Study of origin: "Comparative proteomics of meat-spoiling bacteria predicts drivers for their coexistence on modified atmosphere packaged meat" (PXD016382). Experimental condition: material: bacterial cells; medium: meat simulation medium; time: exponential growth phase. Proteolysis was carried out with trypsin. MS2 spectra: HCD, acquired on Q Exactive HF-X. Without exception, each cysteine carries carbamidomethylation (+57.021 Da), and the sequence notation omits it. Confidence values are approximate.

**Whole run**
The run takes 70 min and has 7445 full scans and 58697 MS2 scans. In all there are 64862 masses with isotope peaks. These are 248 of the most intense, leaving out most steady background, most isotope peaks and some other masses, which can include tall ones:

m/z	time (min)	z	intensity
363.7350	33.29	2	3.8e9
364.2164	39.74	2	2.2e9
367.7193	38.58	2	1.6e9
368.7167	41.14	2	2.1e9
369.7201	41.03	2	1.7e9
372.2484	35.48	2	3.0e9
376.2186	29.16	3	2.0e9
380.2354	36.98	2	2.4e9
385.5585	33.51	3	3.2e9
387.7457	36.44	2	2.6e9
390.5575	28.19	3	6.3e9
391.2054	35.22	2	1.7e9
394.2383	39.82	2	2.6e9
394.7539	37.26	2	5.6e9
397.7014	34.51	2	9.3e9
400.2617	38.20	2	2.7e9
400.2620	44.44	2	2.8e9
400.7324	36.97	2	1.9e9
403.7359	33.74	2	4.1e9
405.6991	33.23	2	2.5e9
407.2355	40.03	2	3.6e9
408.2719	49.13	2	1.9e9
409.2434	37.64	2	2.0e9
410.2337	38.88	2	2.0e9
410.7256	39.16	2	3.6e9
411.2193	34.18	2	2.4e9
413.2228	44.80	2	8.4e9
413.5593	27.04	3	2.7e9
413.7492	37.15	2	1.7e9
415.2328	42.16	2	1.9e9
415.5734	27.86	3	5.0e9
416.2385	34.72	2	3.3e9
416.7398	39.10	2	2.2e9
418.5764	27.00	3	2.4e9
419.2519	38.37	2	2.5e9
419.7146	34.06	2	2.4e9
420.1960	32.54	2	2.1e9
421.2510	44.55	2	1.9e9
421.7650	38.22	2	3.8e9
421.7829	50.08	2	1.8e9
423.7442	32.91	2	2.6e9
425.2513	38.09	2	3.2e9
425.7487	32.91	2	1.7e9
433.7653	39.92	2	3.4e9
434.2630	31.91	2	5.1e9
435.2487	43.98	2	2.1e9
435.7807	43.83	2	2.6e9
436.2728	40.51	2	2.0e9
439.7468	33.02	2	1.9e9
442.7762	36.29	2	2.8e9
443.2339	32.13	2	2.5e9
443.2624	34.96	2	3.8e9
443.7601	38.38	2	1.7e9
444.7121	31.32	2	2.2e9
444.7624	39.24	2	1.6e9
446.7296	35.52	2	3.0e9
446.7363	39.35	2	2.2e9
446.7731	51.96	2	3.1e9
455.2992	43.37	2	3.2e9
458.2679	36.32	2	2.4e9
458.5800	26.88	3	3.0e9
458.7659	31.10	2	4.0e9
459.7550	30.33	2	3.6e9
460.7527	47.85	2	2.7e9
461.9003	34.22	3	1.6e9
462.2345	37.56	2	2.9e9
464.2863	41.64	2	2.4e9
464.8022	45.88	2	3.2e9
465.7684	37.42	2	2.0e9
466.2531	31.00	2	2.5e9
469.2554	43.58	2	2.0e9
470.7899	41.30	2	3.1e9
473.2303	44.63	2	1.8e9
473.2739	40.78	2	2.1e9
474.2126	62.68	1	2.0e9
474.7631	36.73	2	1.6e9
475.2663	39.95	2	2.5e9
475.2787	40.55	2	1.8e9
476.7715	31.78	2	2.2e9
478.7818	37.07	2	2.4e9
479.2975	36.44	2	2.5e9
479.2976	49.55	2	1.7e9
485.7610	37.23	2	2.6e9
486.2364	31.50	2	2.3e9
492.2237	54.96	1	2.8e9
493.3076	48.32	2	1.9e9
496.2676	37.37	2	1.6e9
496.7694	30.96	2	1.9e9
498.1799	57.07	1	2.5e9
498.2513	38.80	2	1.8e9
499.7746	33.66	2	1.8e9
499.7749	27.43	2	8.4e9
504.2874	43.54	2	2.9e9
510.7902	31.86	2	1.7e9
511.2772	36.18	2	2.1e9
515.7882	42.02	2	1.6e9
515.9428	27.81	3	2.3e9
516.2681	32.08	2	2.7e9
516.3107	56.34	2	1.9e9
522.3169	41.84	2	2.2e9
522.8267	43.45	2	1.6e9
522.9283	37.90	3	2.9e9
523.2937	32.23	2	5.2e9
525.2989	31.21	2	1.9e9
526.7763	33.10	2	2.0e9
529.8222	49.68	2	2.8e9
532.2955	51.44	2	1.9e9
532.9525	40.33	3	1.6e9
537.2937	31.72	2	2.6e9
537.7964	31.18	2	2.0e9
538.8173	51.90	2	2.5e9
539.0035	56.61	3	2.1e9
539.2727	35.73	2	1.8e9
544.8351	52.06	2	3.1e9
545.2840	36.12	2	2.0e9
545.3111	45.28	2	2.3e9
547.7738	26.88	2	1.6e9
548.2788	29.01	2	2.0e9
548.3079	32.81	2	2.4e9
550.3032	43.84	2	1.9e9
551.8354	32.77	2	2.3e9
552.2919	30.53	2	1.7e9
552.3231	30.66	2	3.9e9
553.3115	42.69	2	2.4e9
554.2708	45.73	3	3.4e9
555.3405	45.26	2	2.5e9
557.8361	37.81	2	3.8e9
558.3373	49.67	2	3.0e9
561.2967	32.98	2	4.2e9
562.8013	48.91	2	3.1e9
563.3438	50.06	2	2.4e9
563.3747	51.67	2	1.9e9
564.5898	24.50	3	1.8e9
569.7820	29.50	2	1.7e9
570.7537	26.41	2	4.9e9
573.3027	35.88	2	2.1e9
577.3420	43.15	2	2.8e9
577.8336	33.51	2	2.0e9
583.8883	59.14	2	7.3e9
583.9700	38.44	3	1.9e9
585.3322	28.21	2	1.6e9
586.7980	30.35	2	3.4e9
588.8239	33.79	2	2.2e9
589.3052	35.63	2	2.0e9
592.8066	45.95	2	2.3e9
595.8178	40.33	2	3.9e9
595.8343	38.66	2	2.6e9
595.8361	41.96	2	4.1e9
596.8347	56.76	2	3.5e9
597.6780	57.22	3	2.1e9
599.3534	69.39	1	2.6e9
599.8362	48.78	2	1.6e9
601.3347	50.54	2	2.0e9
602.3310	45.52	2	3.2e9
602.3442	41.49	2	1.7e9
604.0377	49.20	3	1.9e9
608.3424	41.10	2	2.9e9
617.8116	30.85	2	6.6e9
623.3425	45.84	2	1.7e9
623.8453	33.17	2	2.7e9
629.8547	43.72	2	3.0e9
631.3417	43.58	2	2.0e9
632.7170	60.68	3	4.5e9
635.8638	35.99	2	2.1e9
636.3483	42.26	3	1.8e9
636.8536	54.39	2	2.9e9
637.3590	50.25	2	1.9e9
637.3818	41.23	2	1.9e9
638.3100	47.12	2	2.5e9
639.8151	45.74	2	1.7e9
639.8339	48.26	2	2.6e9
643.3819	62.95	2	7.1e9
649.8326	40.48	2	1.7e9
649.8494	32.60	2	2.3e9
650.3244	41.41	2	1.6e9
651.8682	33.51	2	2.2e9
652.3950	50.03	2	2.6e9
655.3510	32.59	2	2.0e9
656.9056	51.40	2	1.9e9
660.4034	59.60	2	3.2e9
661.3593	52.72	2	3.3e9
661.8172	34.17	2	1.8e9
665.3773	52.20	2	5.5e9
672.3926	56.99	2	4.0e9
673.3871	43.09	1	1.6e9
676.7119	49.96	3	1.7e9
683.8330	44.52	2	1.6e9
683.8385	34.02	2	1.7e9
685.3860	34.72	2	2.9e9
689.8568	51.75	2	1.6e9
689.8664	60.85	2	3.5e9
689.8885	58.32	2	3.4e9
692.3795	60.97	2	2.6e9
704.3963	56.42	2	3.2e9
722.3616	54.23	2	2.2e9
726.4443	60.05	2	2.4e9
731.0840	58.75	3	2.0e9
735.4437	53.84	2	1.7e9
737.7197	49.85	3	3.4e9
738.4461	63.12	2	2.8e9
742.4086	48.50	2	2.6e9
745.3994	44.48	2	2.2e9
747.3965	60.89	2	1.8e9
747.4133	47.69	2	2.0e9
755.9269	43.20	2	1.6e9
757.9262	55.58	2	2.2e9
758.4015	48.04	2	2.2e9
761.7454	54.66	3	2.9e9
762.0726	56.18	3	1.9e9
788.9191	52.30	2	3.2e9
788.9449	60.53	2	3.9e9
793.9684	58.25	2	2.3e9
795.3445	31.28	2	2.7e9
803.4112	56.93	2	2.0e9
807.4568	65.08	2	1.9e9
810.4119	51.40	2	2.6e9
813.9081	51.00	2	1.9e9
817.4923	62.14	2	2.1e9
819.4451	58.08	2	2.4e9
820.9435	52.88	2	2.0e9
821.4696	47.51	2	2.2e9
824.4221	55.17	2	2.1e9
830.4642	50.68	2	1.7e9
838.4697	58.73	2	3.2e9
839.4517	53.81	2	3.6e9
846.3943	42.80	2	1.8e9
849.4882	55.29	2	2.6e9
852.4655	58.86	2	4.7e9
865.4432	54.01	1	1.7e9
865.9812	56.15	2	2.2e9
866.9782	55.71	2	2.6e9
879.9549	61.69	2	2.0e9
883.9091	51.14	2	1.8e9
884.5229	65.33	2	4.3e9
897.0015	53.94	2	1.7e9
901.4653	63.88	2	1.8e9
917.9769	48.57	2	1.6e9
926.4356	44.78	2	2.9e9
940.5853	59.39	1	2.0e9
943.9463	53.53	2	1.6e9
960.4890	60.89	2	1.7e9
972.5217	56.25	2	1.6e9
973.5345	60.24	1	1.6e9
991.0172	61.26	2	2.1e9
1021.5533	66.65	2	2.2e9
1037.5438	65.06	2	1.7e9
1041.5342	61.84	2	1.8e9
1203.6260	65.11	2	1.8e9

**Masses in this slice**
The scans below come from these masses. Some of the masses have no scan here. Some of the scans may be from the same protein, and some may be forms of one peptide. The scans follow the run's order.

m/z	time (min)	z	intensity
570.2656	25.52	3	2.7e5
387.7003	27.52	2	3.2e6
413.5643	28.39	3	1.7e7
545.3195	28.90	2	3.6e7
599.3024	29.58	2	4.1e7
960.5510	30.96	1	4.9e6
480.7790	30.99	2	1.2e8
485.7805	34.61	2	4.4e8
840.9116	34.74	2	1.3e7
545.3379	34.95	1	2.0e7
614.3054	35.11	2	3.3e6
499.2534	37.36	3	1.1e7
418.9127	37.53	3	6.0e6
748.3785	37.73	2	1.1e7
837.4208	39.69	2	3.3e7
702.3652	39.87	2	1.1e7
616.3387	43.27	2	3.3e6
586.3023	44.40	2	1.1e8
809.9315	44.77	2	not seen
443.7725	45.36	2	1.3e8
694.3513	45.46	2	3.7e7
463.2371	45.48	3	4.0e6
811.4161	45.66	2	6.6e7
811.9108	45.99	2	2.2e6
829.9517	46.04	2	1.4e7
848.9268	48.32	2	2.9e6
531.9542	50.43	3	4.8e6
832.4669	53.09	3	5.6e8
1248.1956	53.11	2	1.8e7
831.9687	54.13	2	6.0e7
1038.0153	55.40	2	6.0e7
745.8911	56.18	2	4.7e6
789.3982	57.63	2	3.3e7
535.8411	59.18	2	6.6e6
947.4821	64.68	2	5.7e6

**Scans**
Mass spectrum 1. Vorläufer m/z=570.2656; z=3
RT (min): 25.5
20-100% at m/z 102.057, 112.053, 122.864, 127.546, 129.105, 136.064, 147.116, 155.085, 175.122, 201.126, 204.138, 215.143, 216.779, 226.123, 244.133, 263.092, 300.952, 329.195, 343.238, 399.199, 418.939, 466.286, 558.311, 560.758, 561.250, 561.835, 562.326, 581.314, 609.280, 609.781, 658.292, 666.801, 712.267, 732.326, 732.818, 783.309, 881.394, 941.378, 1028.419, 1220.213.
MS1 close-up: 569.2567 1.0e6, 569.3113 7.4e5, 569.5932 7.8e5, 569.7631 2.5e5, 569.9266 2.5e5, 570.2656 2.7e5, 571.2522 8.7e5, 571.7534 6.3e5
Explained peaks: -
Call: unassigned

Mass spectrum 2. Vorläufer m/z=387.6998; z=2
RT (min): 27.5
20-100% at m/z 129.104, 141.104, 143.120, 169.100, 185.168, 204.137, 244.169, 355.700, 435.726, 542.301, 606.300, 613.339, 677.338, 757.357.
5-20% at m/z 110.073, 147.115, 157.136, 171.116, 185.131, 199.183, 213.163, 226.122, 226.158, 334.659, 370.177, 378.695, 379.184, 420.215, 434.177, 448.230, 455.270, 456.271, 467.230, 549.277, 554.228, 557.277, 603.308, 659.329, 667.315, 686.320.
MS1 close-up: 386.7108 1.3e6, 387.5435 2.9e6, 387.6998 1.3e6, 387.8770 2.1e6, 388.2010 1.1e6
Explained peaks: y1 at 147.115, y2 at 244.169, y4 at 448.230, y5 at 549.277, y6 at 606.300, y7 at 677.338, b2 at 169.100, b3 at 226.122, y1-H2O at 129.104, y2-H2O at 226.158, y6-CH4SO at 542.301, y7-CH4SO at 613.339, y7-H2O at 659.329, b6-CH4SO at 467.230, a2 at 141.104, precursor-CH4SO^2 at 355.700, precursor-H2O^2 at 378.695, precursor-NH3^2 at 379.184
Call: PAGTGM[Oxidation]PK, probability 99%
From: DNA-directed RNA polymerase subunit beta' (rpoC, A0A1D2KGW4)

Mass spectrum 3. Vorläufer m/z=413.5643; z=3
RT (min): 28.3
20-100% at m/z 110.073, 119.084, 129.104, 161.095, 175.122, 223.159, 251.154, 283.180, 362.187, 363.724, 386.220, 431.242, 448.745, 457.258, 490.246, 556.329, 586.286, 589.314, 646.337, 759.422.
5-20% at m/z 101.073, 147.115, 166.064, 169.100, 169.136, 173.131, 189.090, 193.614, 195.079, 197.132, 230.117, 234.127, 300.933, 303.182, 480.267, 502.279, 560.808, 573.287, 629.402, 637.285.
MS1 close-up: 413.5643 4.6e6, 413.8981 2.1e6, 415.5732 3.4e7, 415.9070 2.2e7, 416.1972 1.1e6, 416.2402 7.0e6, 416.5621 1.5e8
Explained peaks: y1 at 175.122, y2 at 303.182, y3 at 431.242, y4 at 502.279, y5 at 589.314, y6 at 646.337, y7 at 759.422, y8^2 at 448.745, b2 at 230.117, b4 at 480.267, y10-NH3^2 at 560.808, immonium Q at 101.073, immonium H at 110.073
Call: TQLHIGSAQQR, probability 99%
From: RNA polymerase sigma-54 factor (rpoN, A0A1D2LU76)
Looks chimeric with: RPGSMGPVAPNR (3+), giving y3 at 386.220, y4 at 457.258, y5 at 556.329, b6 at 586.286

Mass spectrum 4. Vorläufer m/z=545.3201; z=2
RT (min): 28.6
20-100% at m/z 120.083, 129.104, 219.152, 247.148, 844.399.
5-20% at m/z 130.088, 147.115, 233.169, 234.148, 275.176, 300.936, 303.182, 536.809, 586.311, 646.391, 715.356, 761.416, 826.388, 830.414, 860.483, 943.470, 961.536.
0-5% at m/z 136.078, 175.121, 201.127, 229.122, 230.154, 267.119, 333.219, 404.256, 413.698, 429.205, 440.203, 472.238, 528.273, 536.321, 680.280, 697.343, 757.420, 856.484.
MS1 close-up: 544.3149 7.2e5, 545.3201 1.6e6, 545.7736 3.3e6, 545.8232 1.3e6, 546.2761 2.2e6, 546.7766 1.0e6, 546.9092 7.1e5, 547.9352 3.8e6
Explained peaks: y1 at 147.115, y2 at 234.148, y3 at 333.219, y4 at 404.256, y6 at 646.391, y7 at 761.416, y8 at 860.483, y9 at 961.536, b2 at 230.154, b7 at 757.420, b8 at 856.484, y1-H2O at 129.104, y1-NH3 at 130.088, precursor-NH3^2 at 536.809
Call: KTVN[Deamidated]EIAVSK, probability 90%
From: Xanthine phosphoribosyltransferase (xpt, A0A1D2K871)

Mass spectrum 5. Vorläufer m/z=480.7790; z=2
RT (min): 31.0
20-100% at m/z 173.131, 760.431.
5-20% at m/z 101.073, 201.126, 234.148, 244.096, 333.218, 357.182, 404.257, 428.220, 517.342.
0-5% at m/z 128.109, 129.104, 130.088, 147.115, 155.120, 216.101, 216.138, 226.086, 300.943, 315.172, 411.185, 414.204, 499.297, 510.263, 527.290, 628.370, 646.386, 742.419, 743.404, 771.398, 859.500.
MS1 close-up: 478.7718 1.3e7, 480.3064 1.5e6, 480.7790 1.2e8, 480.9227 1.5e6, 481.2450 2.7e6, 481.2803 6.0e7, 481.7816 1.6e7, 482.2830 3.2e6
Compared with scan 4, this peptide measures about 129.08 Da lighter. The peaks in common include that scan's y1, y2, y3, y4 and y6.
Explained peaks: y1 at 147.115, y2 at 234.148, y3 at 333.218, y4 at 404.257, y5 at 517.342, y6 at 646.386, y7 at 760.431, y8 at 859.500, b2 at 201.126, b3 at 315.172, y1-H2O at 129.104, y1-NH3 at 130.088, y2-H2O at 216.138, y6-H2O at 628.370, y7-H2O at 742.419, y7-NH3 at 743.404, a2 at 173.131, internal-NE-CO at 216.101, internal-NE-H2O at 226.086, internal-NE at 244.096, internal-NEI at 357.182, internal-NEIA at 428.220
Call: TVNEIAVSK, probability 99%
From: Xanthine phosphoribosyltransferase (xpt, A0A1D2K871)

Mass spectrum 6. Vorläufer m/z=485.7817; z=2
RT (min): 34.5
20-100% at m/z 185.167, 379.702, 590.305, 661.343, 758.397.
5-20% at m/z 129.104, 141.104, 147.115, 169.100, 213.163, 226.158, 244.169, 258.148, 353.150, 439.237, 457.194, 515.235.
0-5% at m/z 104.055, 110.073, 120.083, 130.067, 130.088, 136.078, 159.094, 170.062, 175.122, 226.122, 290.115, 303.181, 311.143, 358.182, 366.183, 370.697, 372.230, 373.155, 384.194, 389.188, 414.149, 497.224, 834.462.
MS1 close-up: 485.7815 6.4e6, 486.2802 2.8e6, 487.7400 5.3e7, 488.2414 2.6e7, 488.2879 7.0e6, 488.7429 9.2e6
Explained peaks: y1 at 147.115, y2 at 244.169, y6 at 590.305, y7 at 661.343, y8 at 758.397, y8^2 at 379.702, b2 at 213.163, y1-H2O at 129.104, y1-NH3 at 130.088, y2-H2O at 226.158, y3-NH3 at 358.182, y8-H2O^2 at 370.697, a2 at 185.167, internal-PA-CO at 141.104, internal-PA at 169.100, internal-PAG at 226.122, internal-PAGTG at 384.194, internal-PAGTGM at 515.235, immonium M at 104.055
Call: LVPAGTGMPK, probability 99%
From: DNA-directed RNA polymerase subunit beta' (rpoC, A0A1D2KGW4)

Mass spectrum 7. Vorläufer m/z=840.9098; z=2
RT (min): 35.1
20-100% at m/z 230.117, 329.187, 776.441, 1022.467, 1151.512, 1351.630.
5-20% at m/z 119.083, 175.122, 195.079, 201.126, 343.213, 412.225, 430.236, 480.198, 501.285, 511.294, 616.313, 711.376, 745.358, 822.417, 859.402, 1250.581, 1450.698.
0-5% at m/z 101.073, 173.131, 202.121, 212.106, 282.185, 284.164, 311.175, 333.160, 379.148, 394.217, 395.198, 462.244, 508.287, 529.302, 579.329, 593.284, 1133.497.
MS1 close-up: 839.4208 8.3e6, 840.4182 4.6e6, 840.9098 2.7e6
Explained peaks: -
Call: unassigned

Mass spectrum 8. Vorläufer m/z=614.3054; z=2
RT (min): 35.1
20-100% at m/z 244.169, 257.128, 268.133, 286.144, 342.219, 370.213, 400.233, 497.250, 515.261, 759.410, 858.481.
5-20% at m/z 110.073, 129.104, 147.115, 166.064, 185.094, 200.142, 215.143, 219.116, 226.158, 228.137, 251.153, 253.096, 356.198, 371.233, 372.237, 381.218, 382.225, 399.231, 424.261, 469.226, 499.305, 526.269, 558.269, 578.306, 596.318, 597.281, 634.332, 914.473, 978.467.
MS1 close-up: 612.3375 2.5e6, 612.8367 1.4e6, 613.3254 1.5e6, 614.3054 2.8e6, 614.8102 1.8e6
Explained peaks: -
Call: unassigned

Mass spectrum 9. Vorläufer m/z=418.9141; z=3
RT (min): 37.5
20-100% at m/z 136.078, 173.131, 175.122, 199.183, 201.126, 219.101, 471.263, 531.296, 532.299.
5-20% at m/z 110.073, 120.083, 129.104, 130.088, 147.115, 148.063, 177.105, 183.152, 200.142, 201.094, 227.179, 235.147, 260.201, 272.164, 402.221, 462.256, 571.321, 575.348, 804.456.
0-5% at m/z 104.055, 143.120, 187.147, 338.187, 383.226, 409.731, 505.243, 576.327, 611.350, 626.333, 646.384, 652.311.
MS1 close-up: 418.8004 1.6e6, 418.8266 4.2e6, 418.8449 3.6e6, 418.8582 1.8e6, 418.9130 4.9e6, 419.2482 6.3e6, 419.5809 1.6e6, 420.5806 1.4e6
Explained peaks: y1 at 147.115, y2 at 260.201, y6 at 646.384, y8 at 804.456, y9^2 at 471.263, y11^2 at 571.321, y1-H2O at 129.104, y1-NH3 at 130.088, y9-H2O^2 at 462.256, a2 at 187.147, immonium H at 110.073
Call: ITVHGTGIESLK, probability 99%
From: 3-phosphoshikimate 1-carboxyvinyltransferase (aroA, A0A1D2LDS6)

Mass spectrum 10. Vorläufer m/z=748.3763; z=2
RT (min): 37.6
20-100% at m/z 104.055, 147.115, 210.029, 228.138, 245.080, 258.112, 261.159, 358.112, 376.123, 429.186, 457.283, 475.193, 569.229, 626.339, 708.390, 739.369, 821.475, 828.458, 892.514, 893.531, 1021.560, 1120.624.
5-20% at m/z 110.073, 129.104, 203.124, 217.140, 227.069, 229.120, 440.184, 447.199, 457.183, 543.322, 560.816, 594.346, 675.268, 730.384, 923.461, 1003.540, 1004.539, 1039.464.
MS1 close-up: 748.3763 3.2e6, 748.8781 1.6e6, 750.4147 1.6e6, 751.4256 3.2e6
Explained peaks: y1 at 147.115, y2 at 261.159, y4 at 457.283, y5 at 594.346, y6 at 708.390, y7 at 821.475, y8 at 892.514, y9 at 1021.560, y10 at 1120.624, y10^2 at 560.816, y11^2 at 626.339, b2 at 245.080, b3 at 376.123, b4 at 475.193, b9 at 1039.464, y1-H2O at 129.104, y9-H2O at 1003.540, y9-NH3 at 1004.539, b2-H2O at 227.069, b3-H2O at 358.112, b4-H2O at 457.183, a4 at 447.199, precursor-H2O^2 at 739.369, internal-IN at 228.138, internal-VE at 229.120, immonium M at 104.055, immonium H at 110.073
Call: EDMVEAINHPVNK, probability 99%
From: Cof-type HAD-IIB family hydrolase (BTBSAS_40133, A0A291KEW8)

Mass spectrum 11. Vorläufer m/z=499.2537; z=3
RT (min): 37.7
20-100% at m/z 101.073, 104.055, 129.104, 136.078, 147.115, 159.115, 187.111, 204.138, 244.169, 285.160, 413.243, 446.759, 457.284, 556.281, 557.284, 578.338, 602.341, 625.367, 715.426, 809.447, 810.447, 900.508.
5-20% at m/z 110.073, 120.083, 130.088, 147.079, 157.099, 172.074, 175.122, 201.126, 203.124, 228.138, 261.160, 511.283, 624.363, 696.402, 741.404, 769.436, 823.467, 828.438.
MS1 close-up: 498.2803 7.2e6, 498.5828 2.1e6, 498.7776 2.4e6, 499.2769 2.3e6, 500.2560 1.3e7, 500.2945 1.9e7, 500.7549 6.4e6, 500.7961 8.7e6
Same neutral mass as scan 10, in a different charge state and at about the same time. Recurring here: scan 10's y1, y2 and y4.
Explained peaks: y1 at 147.115, y2 at 261.160, y4 at 457.284, y8^2 at 446.759, y9^2 at 511.283, y1-H2O at 129.104, y1-NH3 at 130.088, immonium M at 104.055, immonium H at 110.073
Call: EDMVEAINHPVNK, probability 90%
From: Cof-type HAD-IIB family hydrolase (BTBSAS_40133, A0A291KEW8)

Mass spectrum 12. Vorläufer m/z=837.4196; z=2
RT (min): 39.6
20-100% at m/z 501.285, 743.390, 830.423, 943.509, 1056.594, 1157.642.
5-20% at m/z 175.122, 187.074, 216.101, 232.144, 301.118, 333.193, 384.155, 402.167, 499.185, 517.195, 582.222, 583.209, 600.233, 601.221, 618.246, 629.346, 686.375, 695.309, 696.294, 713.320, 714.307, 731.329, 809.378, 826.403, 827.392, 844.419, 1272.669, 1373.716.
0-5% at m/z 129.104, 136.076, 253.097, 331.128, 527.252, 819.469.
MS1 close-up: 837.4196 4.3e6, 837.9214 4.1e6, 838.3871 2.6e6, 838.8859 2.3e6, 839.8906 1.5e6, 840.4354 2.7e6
Explained peaks: y1 at 175.122, y2 at 232.144, y3 at 333.193, y5 at 501.285, y6 at 629.346, y8 at 743.390, y9 at 830.423, y10 at 943.509, y11 at 1056.594, y12 at 1157.642, y13 at 1272.669, y14 at 1373.716, b2 at 187.074, b3 at 301.118, b4 at 402.167, b5 at 517.195, b6 at 618.246, b7 at 731.329, b8 at 844.419, b4-H2O at 384.155, b5-H2O at 499.185, b6-H2O at 600.233, b6-NH3 at 601.221, b7-H2O at 713.320, b7-NH3 at 714.307, b8-H2O at 826.403, b8-NH3 at 827.392, internal-NT at 216.101, internal-NTD at 331.128
Call: DANTDTILSGGQPATGR, probability 99%
From: DNA-directed RNA polymerase subunit beta' (rpoC, A0A1D2KGW4)

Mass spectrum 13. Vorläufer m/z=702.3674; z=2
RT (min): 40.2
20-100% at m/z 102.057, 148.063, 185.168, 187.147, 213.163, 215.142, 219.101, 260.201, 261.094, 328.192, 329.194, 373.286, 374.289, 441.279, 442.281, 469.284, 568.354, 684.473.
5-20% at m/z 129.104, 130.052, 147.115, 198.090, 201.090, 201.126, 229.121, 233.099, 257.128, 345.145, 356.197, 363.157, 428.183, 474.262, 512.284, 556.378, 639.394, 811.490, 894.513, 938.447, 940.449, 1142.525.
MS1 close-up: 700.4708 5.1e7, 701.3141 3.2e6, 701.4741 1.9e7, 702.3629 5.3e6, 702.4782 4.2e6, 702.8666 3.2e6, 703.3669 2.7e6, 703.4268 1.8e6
Explained peaks: y1 at 148.063, y2 at 219.101, y4 at 363.157, b2 at 213.163, b5 at 469.284, b6 at 568.354, b7 at 639.394, y1-H2O at 130.052, y2-H2O at 201.090, y4-H2O at 345.145, b10-H2O at 894.513, a2 at 185.168, internal-GAQ at 257.128, internal-VGAQ at 356.197, immonium E at 102.057
Call: LVGAQVATATEGSAE, probability 99%
From: DNA-directed RNA polymerase subunit beta' (rpoC, A0A1D2KGW4)

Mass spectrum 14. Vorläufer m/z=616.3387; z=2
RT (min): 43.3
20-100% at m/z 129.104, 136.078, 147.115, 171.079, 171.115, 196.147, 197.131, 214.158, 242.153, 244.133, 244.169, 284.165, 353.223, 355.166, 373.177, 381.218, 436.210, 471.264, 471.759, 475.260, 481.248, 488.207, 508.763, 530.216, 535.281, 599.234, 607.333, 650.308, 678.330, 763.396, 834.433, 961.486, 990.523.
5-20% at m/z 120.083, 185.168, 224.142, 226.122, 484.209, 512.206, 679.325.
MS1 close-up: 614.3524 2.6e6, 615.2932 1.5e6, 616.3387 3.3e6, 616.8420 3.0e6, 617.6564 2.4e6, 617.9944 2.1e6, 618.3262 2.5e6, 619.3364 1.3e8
Explained peaks: y1 at 147.115, y4 at 436.210, y5 at 535.281, y6 at 650.308, y7 at 763.396, y8 at 834.433, y10 at 990.523, b2 at 242.153, y1-H2O at 129.104, y2-H2O at 244.133, b2-H2O at 224.142, b4-NH3 at 381.218, a2 at 214.158, precursor-H2O^2 at 607.333
Call: QLGVAIDVSSDK, probability 99%
From: 3-phosphoshikimate 1-carboxyvinyltransferase (aroA, A0A1D2LDS6)

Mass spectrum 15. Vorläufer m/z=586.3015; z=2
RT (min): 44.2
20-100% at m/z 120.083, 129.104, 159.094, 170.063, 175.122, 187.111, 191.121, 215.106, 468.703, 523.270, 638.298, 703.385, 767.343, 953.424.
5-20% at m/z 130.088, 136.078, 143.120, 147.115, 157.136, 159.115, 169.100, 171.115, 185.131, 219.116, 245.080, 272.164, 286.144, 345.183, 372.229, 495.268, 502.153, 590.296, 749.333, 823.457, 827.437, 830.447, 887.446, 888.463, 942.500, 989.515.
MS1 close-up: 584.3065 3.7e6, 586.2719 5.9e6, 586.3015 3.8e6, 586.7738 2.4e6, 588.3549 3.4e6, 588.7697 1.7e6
Explained peaks: -
Call: unassigned

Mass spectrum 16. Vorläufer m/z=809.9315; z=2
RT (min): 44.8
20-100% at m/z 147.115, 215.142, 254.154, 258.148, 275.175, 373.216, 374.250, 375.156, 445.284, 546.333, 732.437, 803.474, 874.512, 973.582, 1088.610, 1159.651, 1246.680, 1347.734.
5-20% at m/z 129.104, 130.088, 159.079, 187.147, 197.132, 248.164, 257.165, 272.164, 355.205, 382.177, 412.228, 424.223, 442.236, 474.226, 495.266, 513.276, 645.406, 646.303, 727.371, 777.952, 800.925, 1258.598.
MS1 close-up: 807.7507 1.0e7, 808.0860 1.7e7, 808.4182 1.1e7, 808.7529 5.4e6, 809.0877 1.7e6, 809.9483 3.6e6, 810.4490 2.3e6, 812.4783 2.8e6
Explained peaks: y1 at 147.115, y2 at 248.164, b11 at 1258.598, y1-NH3 at 130.088, precursor-H2O^2 at 800.925
Call: ETNRIDTVAEELTK, probability 60%
From: 3-phosphoshikimate 1-carboxyvinyltransferase (aroA, A0A1D2LDS6), if the peptide is right

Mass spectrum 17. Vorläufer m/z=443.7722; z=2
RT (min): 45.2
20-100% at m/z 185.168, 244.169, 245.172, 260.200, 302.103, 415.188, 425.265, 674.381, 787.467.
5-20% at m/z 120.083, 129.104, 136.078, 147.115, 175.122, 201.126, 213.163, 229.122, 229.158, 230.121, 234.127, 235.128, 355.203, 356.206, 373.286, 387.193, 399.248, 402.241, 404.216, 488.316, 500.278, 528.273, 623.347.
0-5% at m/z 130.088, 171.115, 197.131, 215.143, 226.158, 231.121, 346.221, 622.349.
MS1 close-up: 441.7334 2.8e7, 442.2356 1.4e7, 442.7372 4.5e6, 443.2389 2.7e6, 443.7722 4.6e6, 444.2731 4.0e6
Explained peaks: y1 at 147.115, y2 at 260.200, y3 at 373.286, y4 at 488.316, y6 at 674.381, y7 at 787.467, b2 at 213.163, y1-H2O at 129.104, y1-NH3 at 130.088, a2 at 185.168, internal-LG at 171.115, internal-DI-CO at 201.126, internal-DI at 229.122, internal-GED at 302.103, internal-LGED at 415.188
Call: VLGEDILK, probability 99%
From: Xanthine phosphoribosyltransferase (xpt, A0A1D2K871)

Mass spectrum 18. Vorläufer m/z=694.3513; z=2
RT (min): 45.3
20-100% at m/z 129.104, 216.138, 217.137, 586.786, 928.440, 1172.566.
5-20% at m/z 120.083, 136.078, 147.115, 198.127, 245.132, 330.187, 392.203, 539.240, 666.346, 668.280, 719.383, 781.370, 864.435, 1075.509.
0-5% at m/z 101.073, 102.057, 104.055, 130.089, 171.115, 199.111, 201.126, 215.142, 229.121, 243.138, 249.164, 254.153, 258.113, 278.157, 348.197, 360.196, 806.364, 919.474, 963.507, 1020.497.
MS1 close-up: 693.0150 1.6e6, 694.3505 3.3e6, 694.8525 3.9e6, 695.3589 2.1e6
Explained peaks: y1 at 147.115, y2 at 278.157, y4 at 539.240, y5 at 668.280, y6 at 781.370, y7 at 928.440, y8 at 1075.509, y9 at 1172.566, y9^2 at 586.786, b2 at 216.138, y1-H2O at 129.104, y1-NH3 at 130.089, b2-H2O at 198.127, b2-NH3 at 199.111, internal-LE-CO at 215.142, internal-PF-CO at 217.137, internal-LE at 243.138, internal-PF at 245.132, internal-PFF at 392.203, immonium E at 102.057, immonium M at 104.055, immonium F at 120.083
Call: SKPFFLECTMK, probability 99%
From: Cof-type HAD-IIB family hydrolase (BTBSAS_40133, A0A291KEW8)

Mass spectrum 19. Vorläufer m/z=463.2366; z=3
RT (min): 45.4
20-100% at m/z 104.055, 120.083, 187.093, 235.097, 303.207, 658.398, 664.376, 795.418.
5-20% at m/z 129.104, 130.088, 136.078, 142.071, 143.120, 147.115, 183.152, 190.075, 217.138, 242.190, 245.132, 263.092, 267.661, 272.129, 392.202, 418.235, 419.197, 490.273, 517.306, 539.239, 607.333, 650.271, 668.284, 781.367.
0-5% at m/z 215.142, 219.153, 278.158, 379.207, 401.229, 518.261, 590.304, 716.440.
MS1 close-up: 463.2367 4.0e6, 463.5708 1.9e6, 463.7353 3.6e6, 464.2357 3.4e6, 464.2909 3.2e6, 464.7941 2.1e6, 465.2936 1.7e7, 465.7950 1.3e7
The same neutral mass as scan 18, in a different charge state and at about the same time. Shared peaks include that scan's y1, y2, y4, y5 and y6.
Explained peaks: y1 at 147.115, y2 at 278.158, y3 at 379.207, y4 at 539.239, y5 at 668.284, y6 at 781.367, b5 at 607.333, y1-H2O at 129.104, y1-NH3 at 130.088, y5-H2O at 650.271, b5-NH3 at 590.304, internal-PFF at 392.202, immonium M at 104.055, immonium F at 120.083
Call: SKPFFLECTMK, probability 99%
From: Cof-type HAD-IIB family hydrolase (BTBSAS_40133, A0A291KEW8)
Looks chimeric with: MMFVDGVK (2+), giving b2 at 263.092, y3 at 303.207, y4 at 418.235, y5 at 517.306, y6 at 664.376, y7 at 795.418

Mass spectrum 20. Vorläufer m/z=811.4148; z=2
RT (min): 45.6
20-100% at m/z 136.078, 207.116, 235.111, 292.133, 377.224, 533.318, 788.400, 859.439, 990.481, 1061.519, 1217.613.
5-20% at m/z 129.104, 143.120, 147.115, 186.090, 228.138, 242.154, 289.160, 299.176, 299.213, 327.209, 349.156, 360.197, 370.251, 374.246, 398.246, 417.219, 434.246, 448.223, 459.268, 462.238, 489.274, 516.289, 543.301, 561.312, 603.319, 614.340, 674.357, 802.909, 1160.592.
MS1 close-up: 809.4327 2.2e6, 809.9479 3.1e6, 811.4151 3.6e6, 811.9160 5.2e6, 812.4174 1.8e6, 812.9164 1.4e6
Explained peaks: y1 at 147.115, y3 at 374.246, y4 at 489.274, y5 at 603.319, y6 at 674.357, y7 at 788.400, y8 at 859.439, y9 at 990.481, y10 at 1061.519, y11 at 1160.592, y12 at 1217.613, b2 at 235.111, b3 at 292.133, b5 at 462.238, b6 at 561.312, y1-H2O at 129.104, b6-H2O at 543.301, b7-H2O at 614.340, a2 at 207.116, a5 at 434.246, a6 at 533.318, precursor-NH3^2 at 802.909, internal-AN at 186.090, internal-NI at 228.138, internal-AGL at 242.154, internal-AGLG at 299.176, internal-GLGV at 327.209, immonium Y at 136.078
Call: YAGLGVAMANANDNIK, probability 99%
From: Cof-type HAD-IIB family hydrolase (BTBSAS_40133, A0A291KEW8)

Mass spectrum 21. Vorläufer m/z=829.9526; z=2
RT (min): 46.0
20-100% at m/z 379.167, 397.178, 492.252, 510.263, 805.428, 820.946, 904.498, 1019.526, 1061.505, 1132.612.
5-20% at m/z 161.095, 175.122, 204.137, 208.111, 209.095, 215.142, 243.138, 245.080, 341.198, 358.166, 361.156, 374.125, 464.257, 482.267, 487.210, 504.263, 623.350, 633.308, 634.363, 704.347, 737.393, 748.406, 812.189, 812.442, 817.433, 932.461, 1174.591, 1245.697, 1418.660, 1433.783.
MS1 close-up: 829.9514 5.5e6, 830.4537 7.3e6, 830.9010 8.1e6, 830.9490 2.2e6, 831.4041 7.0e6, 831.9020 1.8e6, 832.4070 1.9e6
Explained peaks: y1 at 175.122, y6 at 634.363, y7 at 748.406, y8 at 805.428, y9 at 904.498, y10 at 1019.526, y10^2 at 510.263, y11 at 1132.612, y12 at 1245.697, y12^2 at 623.350, y14 at 1433.783, b2-H2O at 208.111, b2-NH3 at 209.095, b4-NH3 at 397.178, b7-H2O at 737.393, precursor-H2O^2 at 820.946, internal-TI at 215.142
Call: QPSTILDVGNSGTTIR, probability 99%
From: 3-phosphoshikimate 1-carboxyvinyltransferase (aroA, A0A1D2LDS6)
Looks chimeric with: IEDELEDLAEYHGK (2+), giving y2 at 204.137, b2 at 243.138, y3 at 341.198, b3 at 358.166, b4 at 487.210, y4 at 504.263, y5 at 633.308, y6 at 704.347, y7 at 817.433, y8 at 932.461, y9 at 1061.505, y10 at 1174.591, y12 at 1418.660

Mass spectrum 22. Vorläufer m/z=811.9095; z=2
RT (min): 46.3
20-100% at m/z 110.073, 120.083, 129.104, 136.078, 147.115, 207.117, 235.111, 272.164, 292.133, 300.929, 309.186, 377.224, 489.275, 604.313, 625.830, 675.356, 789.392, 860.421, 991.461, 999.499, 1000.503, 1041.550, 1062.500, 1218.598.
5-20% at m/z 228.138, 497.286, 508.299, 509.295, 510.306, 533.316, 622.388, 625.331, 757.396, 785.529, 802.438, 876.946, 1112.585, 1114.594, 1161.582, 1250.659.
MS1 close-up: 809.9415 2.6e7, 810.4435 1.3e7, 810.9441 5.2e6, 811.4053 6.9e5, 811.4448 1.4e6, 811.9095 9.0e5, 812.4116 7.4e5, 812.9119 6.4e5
Compared with scan 20, the neutral mass is about 0.99 Da heavier. Shared peaks include that scan's b2, b3, y1 and y4. Shifted by that mass: scan 20's y7 to 789.392, y8 to 860.421, y9 to 991.461, y10 to 1062.500, y11 to 1161.582.
Explained peaks: y1 at 147.115, y4 at 489.275, y7 at 789.392, y8 at 860.421, y9 at 991.461, y10 at 1062.500, y11 at 1161.582, y12 at 1218.598, b2 at 235.111, b3 at 292.133, y1-H2O at 129.104, a2 at 207.117, internal-GLG at 228.138, immonium Y at 136.078
Call: YAGLGVAMANAN[Deamidated]DNIK, probability 85%; or YAGLGVAMAN[Deamidated]ANDNIK, probability 10%
The fragments leave the site open.
From: Cof-type HAD-IIB family hydrolase (BTBSAS_40133, A0A291KEW8)

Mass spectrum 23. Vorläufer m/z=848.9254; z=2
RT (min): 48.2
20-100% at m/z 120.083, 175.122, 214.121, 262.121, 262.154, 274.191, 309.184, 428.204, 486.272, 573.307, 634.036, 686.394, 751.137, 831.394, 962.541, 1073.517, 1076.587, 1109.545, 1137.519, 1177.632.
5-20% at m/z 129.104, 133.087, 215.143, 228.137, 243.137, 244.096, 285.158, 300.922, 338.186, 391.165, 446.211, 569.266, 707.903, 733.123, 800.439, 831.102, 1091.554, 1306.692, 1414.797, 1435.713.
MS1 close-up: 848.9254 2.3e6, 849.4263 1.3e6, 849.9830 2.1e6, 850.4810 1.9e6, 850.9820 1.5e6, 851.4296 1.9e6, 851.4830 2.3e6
Explained peaks: y1 at 175.122, y2 at 274.191, y4 at 486.272, y5 at 573.307, y6 at 686.394, y8 at 962.541, y9 at 1076.587, y10 at 1177.632, y11 at 1306.692, y12 at 1435.713, b2 at 262.121, b3 at 391.165, internal-NL at 228.137, internal-NE at 244.096, immonium F at 120.083
Call: FNEETNLYISPDVR, probability 99%
From: RNA polymerase sigma-54 factor (rpoN, A0A1D2LU76)

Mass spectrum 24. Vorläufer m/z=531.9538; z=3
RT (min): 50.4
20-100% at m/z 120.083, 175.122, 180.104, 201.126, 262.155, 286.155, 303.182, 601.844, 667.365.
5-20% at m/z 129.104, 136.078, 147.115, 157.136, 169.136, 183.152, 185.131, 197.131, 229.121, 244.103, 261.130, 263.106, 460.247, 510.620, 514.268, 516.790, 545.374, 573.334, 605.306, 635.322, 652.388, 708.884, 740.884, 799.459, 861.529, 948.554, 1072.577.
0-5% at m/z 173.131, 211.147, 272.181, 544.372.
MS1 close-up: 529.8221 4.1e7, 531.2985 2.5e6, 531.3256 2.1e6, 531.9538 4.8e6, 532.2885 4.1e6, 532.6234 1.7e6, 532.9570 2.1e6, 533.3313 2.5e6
Explained peaks: y1 at 175.122, y2 at 262.155, y5 at 635.322, y8^2 at 460.247, y9^2 at 516.790, y10^2 at 573.334, y11^2 at 601.844, y12^2 at 667.365, y13^2 at 740.884, b2 at 261.130, y13-CH4SO^2 at 708.884, b2-CH4SO at 197.131, precursor-CH4SO^3 at 510.620, internal-LA-CO at 157.136, internal-LA at 185.131, immonium F at 120.083
Call: LM[Oxidation]MGILAGRPFESR, probability 99%
From: 3-phosphoshikimate 1-carboxyvinyltransferase (aroA, A0A1D2LDS6)

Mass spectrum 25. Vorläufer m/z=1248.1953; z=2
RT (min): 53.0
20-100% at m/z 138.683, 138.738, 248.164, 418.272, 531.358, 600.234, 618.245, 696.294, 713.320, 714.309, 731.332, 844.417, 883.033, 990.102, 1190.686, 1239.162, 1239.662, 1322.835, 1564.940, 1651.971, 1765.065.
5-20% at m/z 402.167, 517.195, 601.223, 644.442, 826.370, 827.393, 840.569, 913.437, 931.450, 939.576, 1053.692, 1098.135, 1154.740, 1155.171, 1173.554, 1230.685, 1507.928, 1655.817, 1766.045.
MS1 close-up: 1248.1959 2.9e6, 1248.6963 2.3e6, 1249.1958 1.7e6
Compared with scan 12, this peptide measures about 821.55 Da heavier. The peaks in common include scan 12's b4, b5, b6, b7 and b8. Shifted by that mass: that scan's y2 to 1053.692 (y10 here), y3 to 1154.740 (y11 here), y5 to 1322.835 (y13 here), y8 to 1564.940 (y16 here), y9 to 1651.971 (y17 here).
Explained peaks: y2 at 248.164, y4 at 418.272, y5 at 531.358, y6 at 644.442, y8 at 840.569, y10 at 1053.692, y11 at 1154.740, y13 at 1322.835, y15 at 1507.928, y16 at 1564.940, y17 at 1651.971, y18 at 1765.065, y18^2 at 883.033, y19^2 at 939.576, y20^2 at 990.102, y22^2 at 1098.135, y23^2 at 1155.171, y24^2 at 1190.686, b4 at 402.167, b5 at 517.195, b6 at 618.245, b7 at 731.332, b8 at 844.417, b9 at 931.450, b12 at 1173.554, b17 at 1655.817, b6-H2O at 600.234, b6-NH3 at 601.223, b7-H2O at 713.320, b7-NH3 at 714.309, b8-NH3 at 827.393, b9-H2O at 913.437
Call: DANTDTILSGGQPATGRPVLLGITK, probability 99%
From: DNA-directed RNA polymerase subunit beta' (rpoC, A0A1D2KGW4)

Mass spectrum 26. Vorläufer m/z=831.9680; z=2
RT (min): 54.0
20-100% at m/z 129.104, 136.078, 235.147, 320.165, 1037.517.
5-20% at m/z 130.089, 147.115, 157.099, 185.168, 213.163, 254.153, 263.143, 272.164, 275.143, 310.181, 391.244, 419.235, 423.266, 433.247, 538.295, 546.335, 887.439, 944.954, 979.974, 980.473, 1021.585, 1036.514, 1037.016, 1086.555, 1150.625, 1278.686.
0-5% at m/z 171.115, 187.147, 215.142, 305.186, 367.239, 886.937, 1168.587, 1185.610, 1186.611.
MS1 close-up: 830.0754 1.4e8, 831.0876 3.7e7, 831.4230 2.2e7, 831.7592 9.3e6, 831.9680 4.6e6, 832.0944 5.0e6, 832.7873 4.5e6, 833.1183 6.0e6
Explained peaks: y1 at 147.115, y3 at 305.186, y4 at 433.247, y5 at 546.335, y9 at 1021.585, y10 at 1150.625, y11 at 1278.686, b2 at 171.115, b3 at 272.164, y1-H2O at 129.104, y1-NH3 at 130.089, b3-H2O at 254.153, b4-H2O at 367.239
Call: VATIQEFNTIIQTGK, probability 99%
From: Putative thiol-disulfide oxidoreductase with thioredoxin domain (YtpP) (BTBSAS_110008, A0A2X0RWW7)
Looks chimeric with: GVYVLADSGEGEKTTAEMIDLYK (3+), giving b2 at 157.099, y2 at 310.181, b3 at 320.165, b4 at 419.235, y3 at 423.266, y4 at 538.295

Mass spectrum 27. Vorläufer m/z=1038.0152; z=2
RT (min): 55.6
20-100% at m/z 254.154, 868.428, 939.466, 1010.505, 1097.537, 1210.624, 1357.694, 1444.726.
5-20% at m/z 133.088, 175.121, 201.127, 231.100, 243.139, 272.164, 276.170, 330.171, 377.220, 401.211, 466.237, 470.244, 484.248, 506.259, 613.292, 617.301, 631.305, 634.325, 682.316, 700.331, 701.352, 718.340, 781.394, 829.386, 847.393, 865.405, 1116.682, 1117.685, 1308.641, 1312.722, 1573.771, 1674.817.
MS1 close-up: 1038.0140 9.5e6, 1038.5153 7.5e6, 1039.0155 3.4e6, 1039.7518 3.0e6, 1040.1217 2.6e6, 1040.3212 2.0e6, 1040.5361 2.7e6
Explained peaks: y1 at 175.121, y2 at 276.170, y3 at 377.220, y4 at 506.259, y5 at 634.325, y6 at 781.394, y7 at 868.428, y8 at 939.466, y9 at 1010.505, y10 at 1097.537, y11 at 1210.624, y12 at 1357.694, y13 at 1444.726, y14 at 1573.771, y15 at 1674.817, b3 at 272.164, b4 at 401.211, b6 at 631.305, b7 at 718.340, b8 at 865.405, y5-NH3 at 617.301, b3-H2O at 254.154, b5-H2O at 484.248, b6-H2O at 613.292, b7-H2O at 700.331, b8-H2O at 847.393, internal-SL at 201.127, internal-ET at 231.100, internal-LE at 243.139, internal-SLE at 330.171
Call: ASLETESFLSAASFQETTR, probability 99%
From: DNA-directed RNA polymerase subunit beta' (rpoC, A0A1D2KGW4)

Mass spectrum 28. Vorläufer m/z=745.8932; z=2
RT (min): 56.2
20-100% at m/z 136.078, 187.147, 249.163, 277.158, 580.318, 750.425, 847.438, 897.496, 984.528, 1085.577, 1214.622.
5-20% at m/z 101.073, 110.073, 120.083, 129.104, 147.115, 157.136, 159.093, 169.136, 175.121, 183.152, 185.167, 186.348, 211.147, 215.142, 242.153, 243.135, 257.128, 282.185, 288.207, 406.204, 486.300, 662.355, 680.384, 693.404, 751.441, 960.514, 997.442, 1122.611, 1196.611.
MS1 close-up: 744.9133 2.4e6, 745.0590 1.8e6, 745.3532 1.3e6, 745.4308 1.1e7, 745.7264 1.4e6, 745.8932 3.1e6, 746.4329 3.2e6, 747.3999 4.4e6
Explained peaks: y1 at 175.121, y2 at 288.207, y4 at 580.318, y5 at 693.404, y6 at 750.425, y7 at 897.496, y8 at 984.528, y9 at 1085.577, y10 at 1214.622, b2 at 277.158, b3 at 406.204, y10-H2O at 1196.611, a2 at 249.163, internal-LE-CO at 215.142, internal-LE at 243.135, immonium F at 120.083, immonium Y at 136.078
Call: YLETSFGIYELR, probability 99%
From: RNA polymerase sigma-54 factor (rpoN, A0A1D2LU76)

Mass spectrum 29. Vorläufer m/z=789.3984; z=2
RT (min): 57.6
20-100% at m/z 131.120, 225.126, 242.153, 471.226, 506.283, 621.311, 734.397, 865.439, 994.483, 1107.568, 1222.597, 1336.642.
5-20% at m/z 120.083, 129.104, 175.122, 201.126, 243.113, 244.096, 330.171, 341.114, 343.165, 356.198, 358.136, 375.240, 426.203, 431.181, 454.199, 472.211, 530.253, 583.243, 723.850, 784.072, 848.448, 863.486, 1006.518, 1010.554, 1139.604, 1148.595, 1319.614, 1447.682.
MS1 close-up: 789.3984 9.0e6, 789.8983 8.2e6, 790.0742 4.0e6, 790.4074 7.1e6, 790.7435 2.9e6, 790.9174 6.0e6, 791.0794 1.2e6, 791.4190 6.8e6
Explained peaks: y1 at 175.122, y3 at 375.240, y4 at 506.283, y5 at 621.311, y6 at 734.397, y7 at 865.439, y8 at 994.483, y9 at 1107.568, y10 at 1222.597, y11 at 1336.642, b2 at 242.153, b3 at 356.198, b4 at 471.226, y11-NH3 at 1319.614, y12-NH3 at 1447.682, y12-H2O^2 at 723.850, b2-NH3 at 225.126, b4-NH3 at 454.199, internal-SL at 201.126, internal-QN at 243.113, internal-NDL at 343.165, internal-NDLE at 472.211
Call: IQNDLEMLDMSLR, probability 99%
From: 5'-3' exonuclease (CNY62_10835, A0A1D2L3G5)

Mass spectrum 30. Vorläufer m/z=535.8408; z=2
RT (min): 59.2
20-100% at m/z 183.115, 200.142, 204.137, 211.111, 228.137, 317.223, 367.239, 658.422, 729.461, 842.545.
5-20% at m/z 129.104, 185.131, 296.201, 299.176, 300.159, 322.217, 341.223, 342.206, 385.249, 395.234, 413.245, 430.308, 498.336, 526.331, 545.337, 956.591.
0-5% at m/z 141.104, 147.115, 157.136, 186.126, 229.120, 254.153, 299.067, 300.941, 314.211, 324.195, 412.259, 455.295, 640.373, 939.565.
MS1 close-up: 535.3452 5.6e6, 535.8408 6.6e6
Explained peaks: y1 at 147.115, y2 at 204.137, y3 at 317.223, y4 at 430.308, y5 at 545.337, y6 at 658.422, y7 at 729.461, y8 at 842.545, y9 at 956.591, b2 at 228.137, b3 at 341.223, b4 at 412.259, b6 at 640.373, y1-H2O at 129.104, y2-H2O at 186.126, y9-NH3 at 939.565, b2-NH3 at 211.111, b3-NH3 at 324.195, b4-NH3 at 395.234, a2 at 200.142, precursor-H2O^2 at 526.331, internal-LA-CO at 157.136, internal-LA at 185.131, internal-LD at 229.120, internal-NLA at 299.176, internal-ALD at 300.159, internal-LDI at 342.206, internal-LALD at 413.245, internal-LDIL at 455.295
Call: LNLALDILGK with an M+1 precursor, probability 90%
From: 4-diphosphocytidyl-2-C-methyl-D-erythritol kinase (ispE, A0A1D2KTG8)

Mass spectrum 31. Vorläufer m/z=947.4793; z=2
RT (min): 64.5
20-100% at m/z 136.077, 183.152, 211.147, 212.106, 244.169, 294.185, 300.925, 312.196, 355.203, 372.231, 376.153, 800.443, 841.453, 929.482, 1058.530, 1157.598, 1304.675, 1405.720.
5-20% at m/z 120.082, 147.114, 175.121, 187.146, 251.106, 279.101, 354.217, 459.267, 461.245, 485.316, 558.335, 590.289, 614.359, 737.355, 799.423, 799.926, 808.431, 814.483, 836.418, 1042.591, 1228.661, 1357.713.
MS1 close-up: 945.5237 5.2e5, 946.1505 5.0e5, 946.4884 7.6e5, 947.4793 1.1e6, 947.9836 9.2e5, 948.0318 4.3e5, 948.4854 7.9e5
Explained peaks: y1 at 147.114, y2 at 244.169, y3 at 372.231, y4 at 485.316, y5 at 614.359, y6 at 800.443, y7 at 929.482, y8 at 1058.530, y9 at 1157.598, y10 at 1304.675, y11 at 1405.720, y13^2 at 808.431, b2 at 279.101, b3 at 376.153, b5 at 590.289, b6 at 737.355, y3-H2O at 354.217, y3-NH3 at 355.203, y13-H2O^2 at 799.423, y13-NH3^2 at 799.926, a2 at 251.106, internal-PI-CO at 183.152, internal-PI at 211.147, internal-PIT-H2O at 294.185, internal-PIT at 312.196, internal-PITF at 459.267, internal-PITFV at 558.335, immonium F at 120.082, immonium Y at 136.077
Call: YDPITFVEEWEIQPK, probability 99%
From: 5'-3' exonuclease (CNY62_10835, A0A1D2L3G5)

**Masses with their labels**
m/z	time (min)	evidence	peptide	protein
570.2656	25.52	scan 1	unknown	-
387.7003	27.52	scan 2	PAGTGM[Oxidation]PK	rpoC
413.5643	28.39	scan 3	TQLHIGSAQQR	rpoN
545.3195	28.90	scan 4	KTVN[Deamidated]EIAVSK	xpt
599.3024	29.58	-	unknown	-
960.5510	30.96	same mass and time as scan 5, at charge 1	TVNEIAVSK	xpt
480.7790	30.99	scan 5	TVNEIAVSK	xpt
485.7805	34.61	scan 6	LVPAGTGMPK	rpoC
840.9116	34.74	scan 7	unknown	-
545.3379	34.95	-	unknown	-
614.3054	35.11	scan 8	unknown	-
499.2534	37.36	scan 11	EDMVEAINHPVNK	Cof-type HAD-IIB family hydrolase (A0A291KEW8)
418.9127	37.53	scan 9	ITVHGTGIESLK	aroA
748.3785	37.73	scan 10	EDMVEAINHPVNK	Cof-type HAD-IIB family hydrolase (A0A291KEW8)
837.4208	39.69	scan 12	DANTDTILSGGQPATGR	rpoC
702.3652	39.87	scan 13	LVGAQVATATEGSAE	rpoC
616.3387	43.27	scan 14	QLGVAIDVSSDK	aroA
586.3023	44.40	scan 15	unknown	-
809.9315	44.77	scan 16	ETNRIDTVAEELTK (uncertain)	aroA, if the peptide is right
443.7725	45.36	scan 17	VLGEDILK	xpt
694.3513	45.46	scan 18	SKPFFLECTMK	Cof-type HAD-IIB family hydrolase (A0A291KEW8)
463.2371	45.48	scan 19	SKPFFLECTMK	Cof-type HAD-IIB family hydrolase (A0A291KEW8)
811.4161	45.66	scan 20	YAGLGVAMANANDNIK	Cof-type HAD-IIB family hydrolase (A0A291KEW8)
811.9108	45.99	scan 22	YAGLGVAMANAN[Deamidated]DNIK (site uncertain)	Cof-type HAD-IIB family hydrolase (A0A291KEW8)
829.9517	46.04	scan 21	QPSTILDVGNSGTTIR	aroA
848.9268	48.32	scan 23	FNEETNLYISPDVR	rpoN
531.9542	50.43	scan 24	LM[Oxidation]MGILAGRPFESR	aroA
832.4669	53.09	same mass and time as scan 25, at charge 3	DANTDTILSGGQPATGRPVLLGITK	rpoC
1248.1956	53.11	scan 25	DANTDTILSGGQPATGRPVLLGITK	rpoC
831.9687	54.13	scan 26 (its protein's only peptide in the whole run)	VATIQEFNTIIQTGK	Putative thiol-disulfide oxidoreductase with thioredoxin domain (YtpP) (A0A2X0RWW7) (rests on one peptide)
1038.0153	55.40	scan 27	ASLETESFLSAASFQETTR	rpoC
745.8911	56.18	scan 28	YLETSFGIYELR	rpoN
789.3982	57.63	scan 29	IQNDLEMLDMSLR	5'-3' exonuclease (A0A1D2L3G5)
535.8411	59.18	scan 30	LNLALDILGK with an M+1 precursor	ispE
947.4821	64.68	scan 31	YDPITFVEEWEIQPK	5'-3' exonuclease (A0A1D2L3G5)

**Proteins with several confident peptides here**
- Scans 2, 6, 12, 13, 25 and 27: 6 peptides of DNA-directed RNA polymerase subunit beta' (rpoC, A0A1D2KGW4). These scans cover residues 1101-1144, 1170-1179 and 1187-1201 of its 1201 residues.
- Scans 3, 23 and 28: 3 peptides of RNA polymerase sigma-54 factor (rpoN, A0A1D2LU76). These scans cover residues 230-243, 355-366 and 426-436 of its 439 residues.
- Scans 4, 5 and 17: 3 peptides of Xanthine phosphoribosyltransferase (xpt, A0A1D2K871). These scans cover residues 14-21 and 102-111 of its 193 residues.
- Scans 9, 14, 21 and 24: 4 peptides of 3-phosphoshikimate 1-carboxyvinyltransferase (aroA, A0A1D2LDS6). These scans cover residues 57-110 of its 425 residues. Scan 16 may belong here too.
- Scans 10, 11, 18, 19, 20 and 22: 3 peptides of Cof-type HAD-IIB family hydrolase (BTBSAS_40133, A0A291KEW8). These scans cover residues 138-150, 180-190 and 227-242 of its 268 residues.
- Scans 29 and 31: 2 peptides of 5'-3' exonuclease (CNY62_10835, A0A1D2L3G5). These scans cover residues 154-168 and 223-235 of its 282 residues.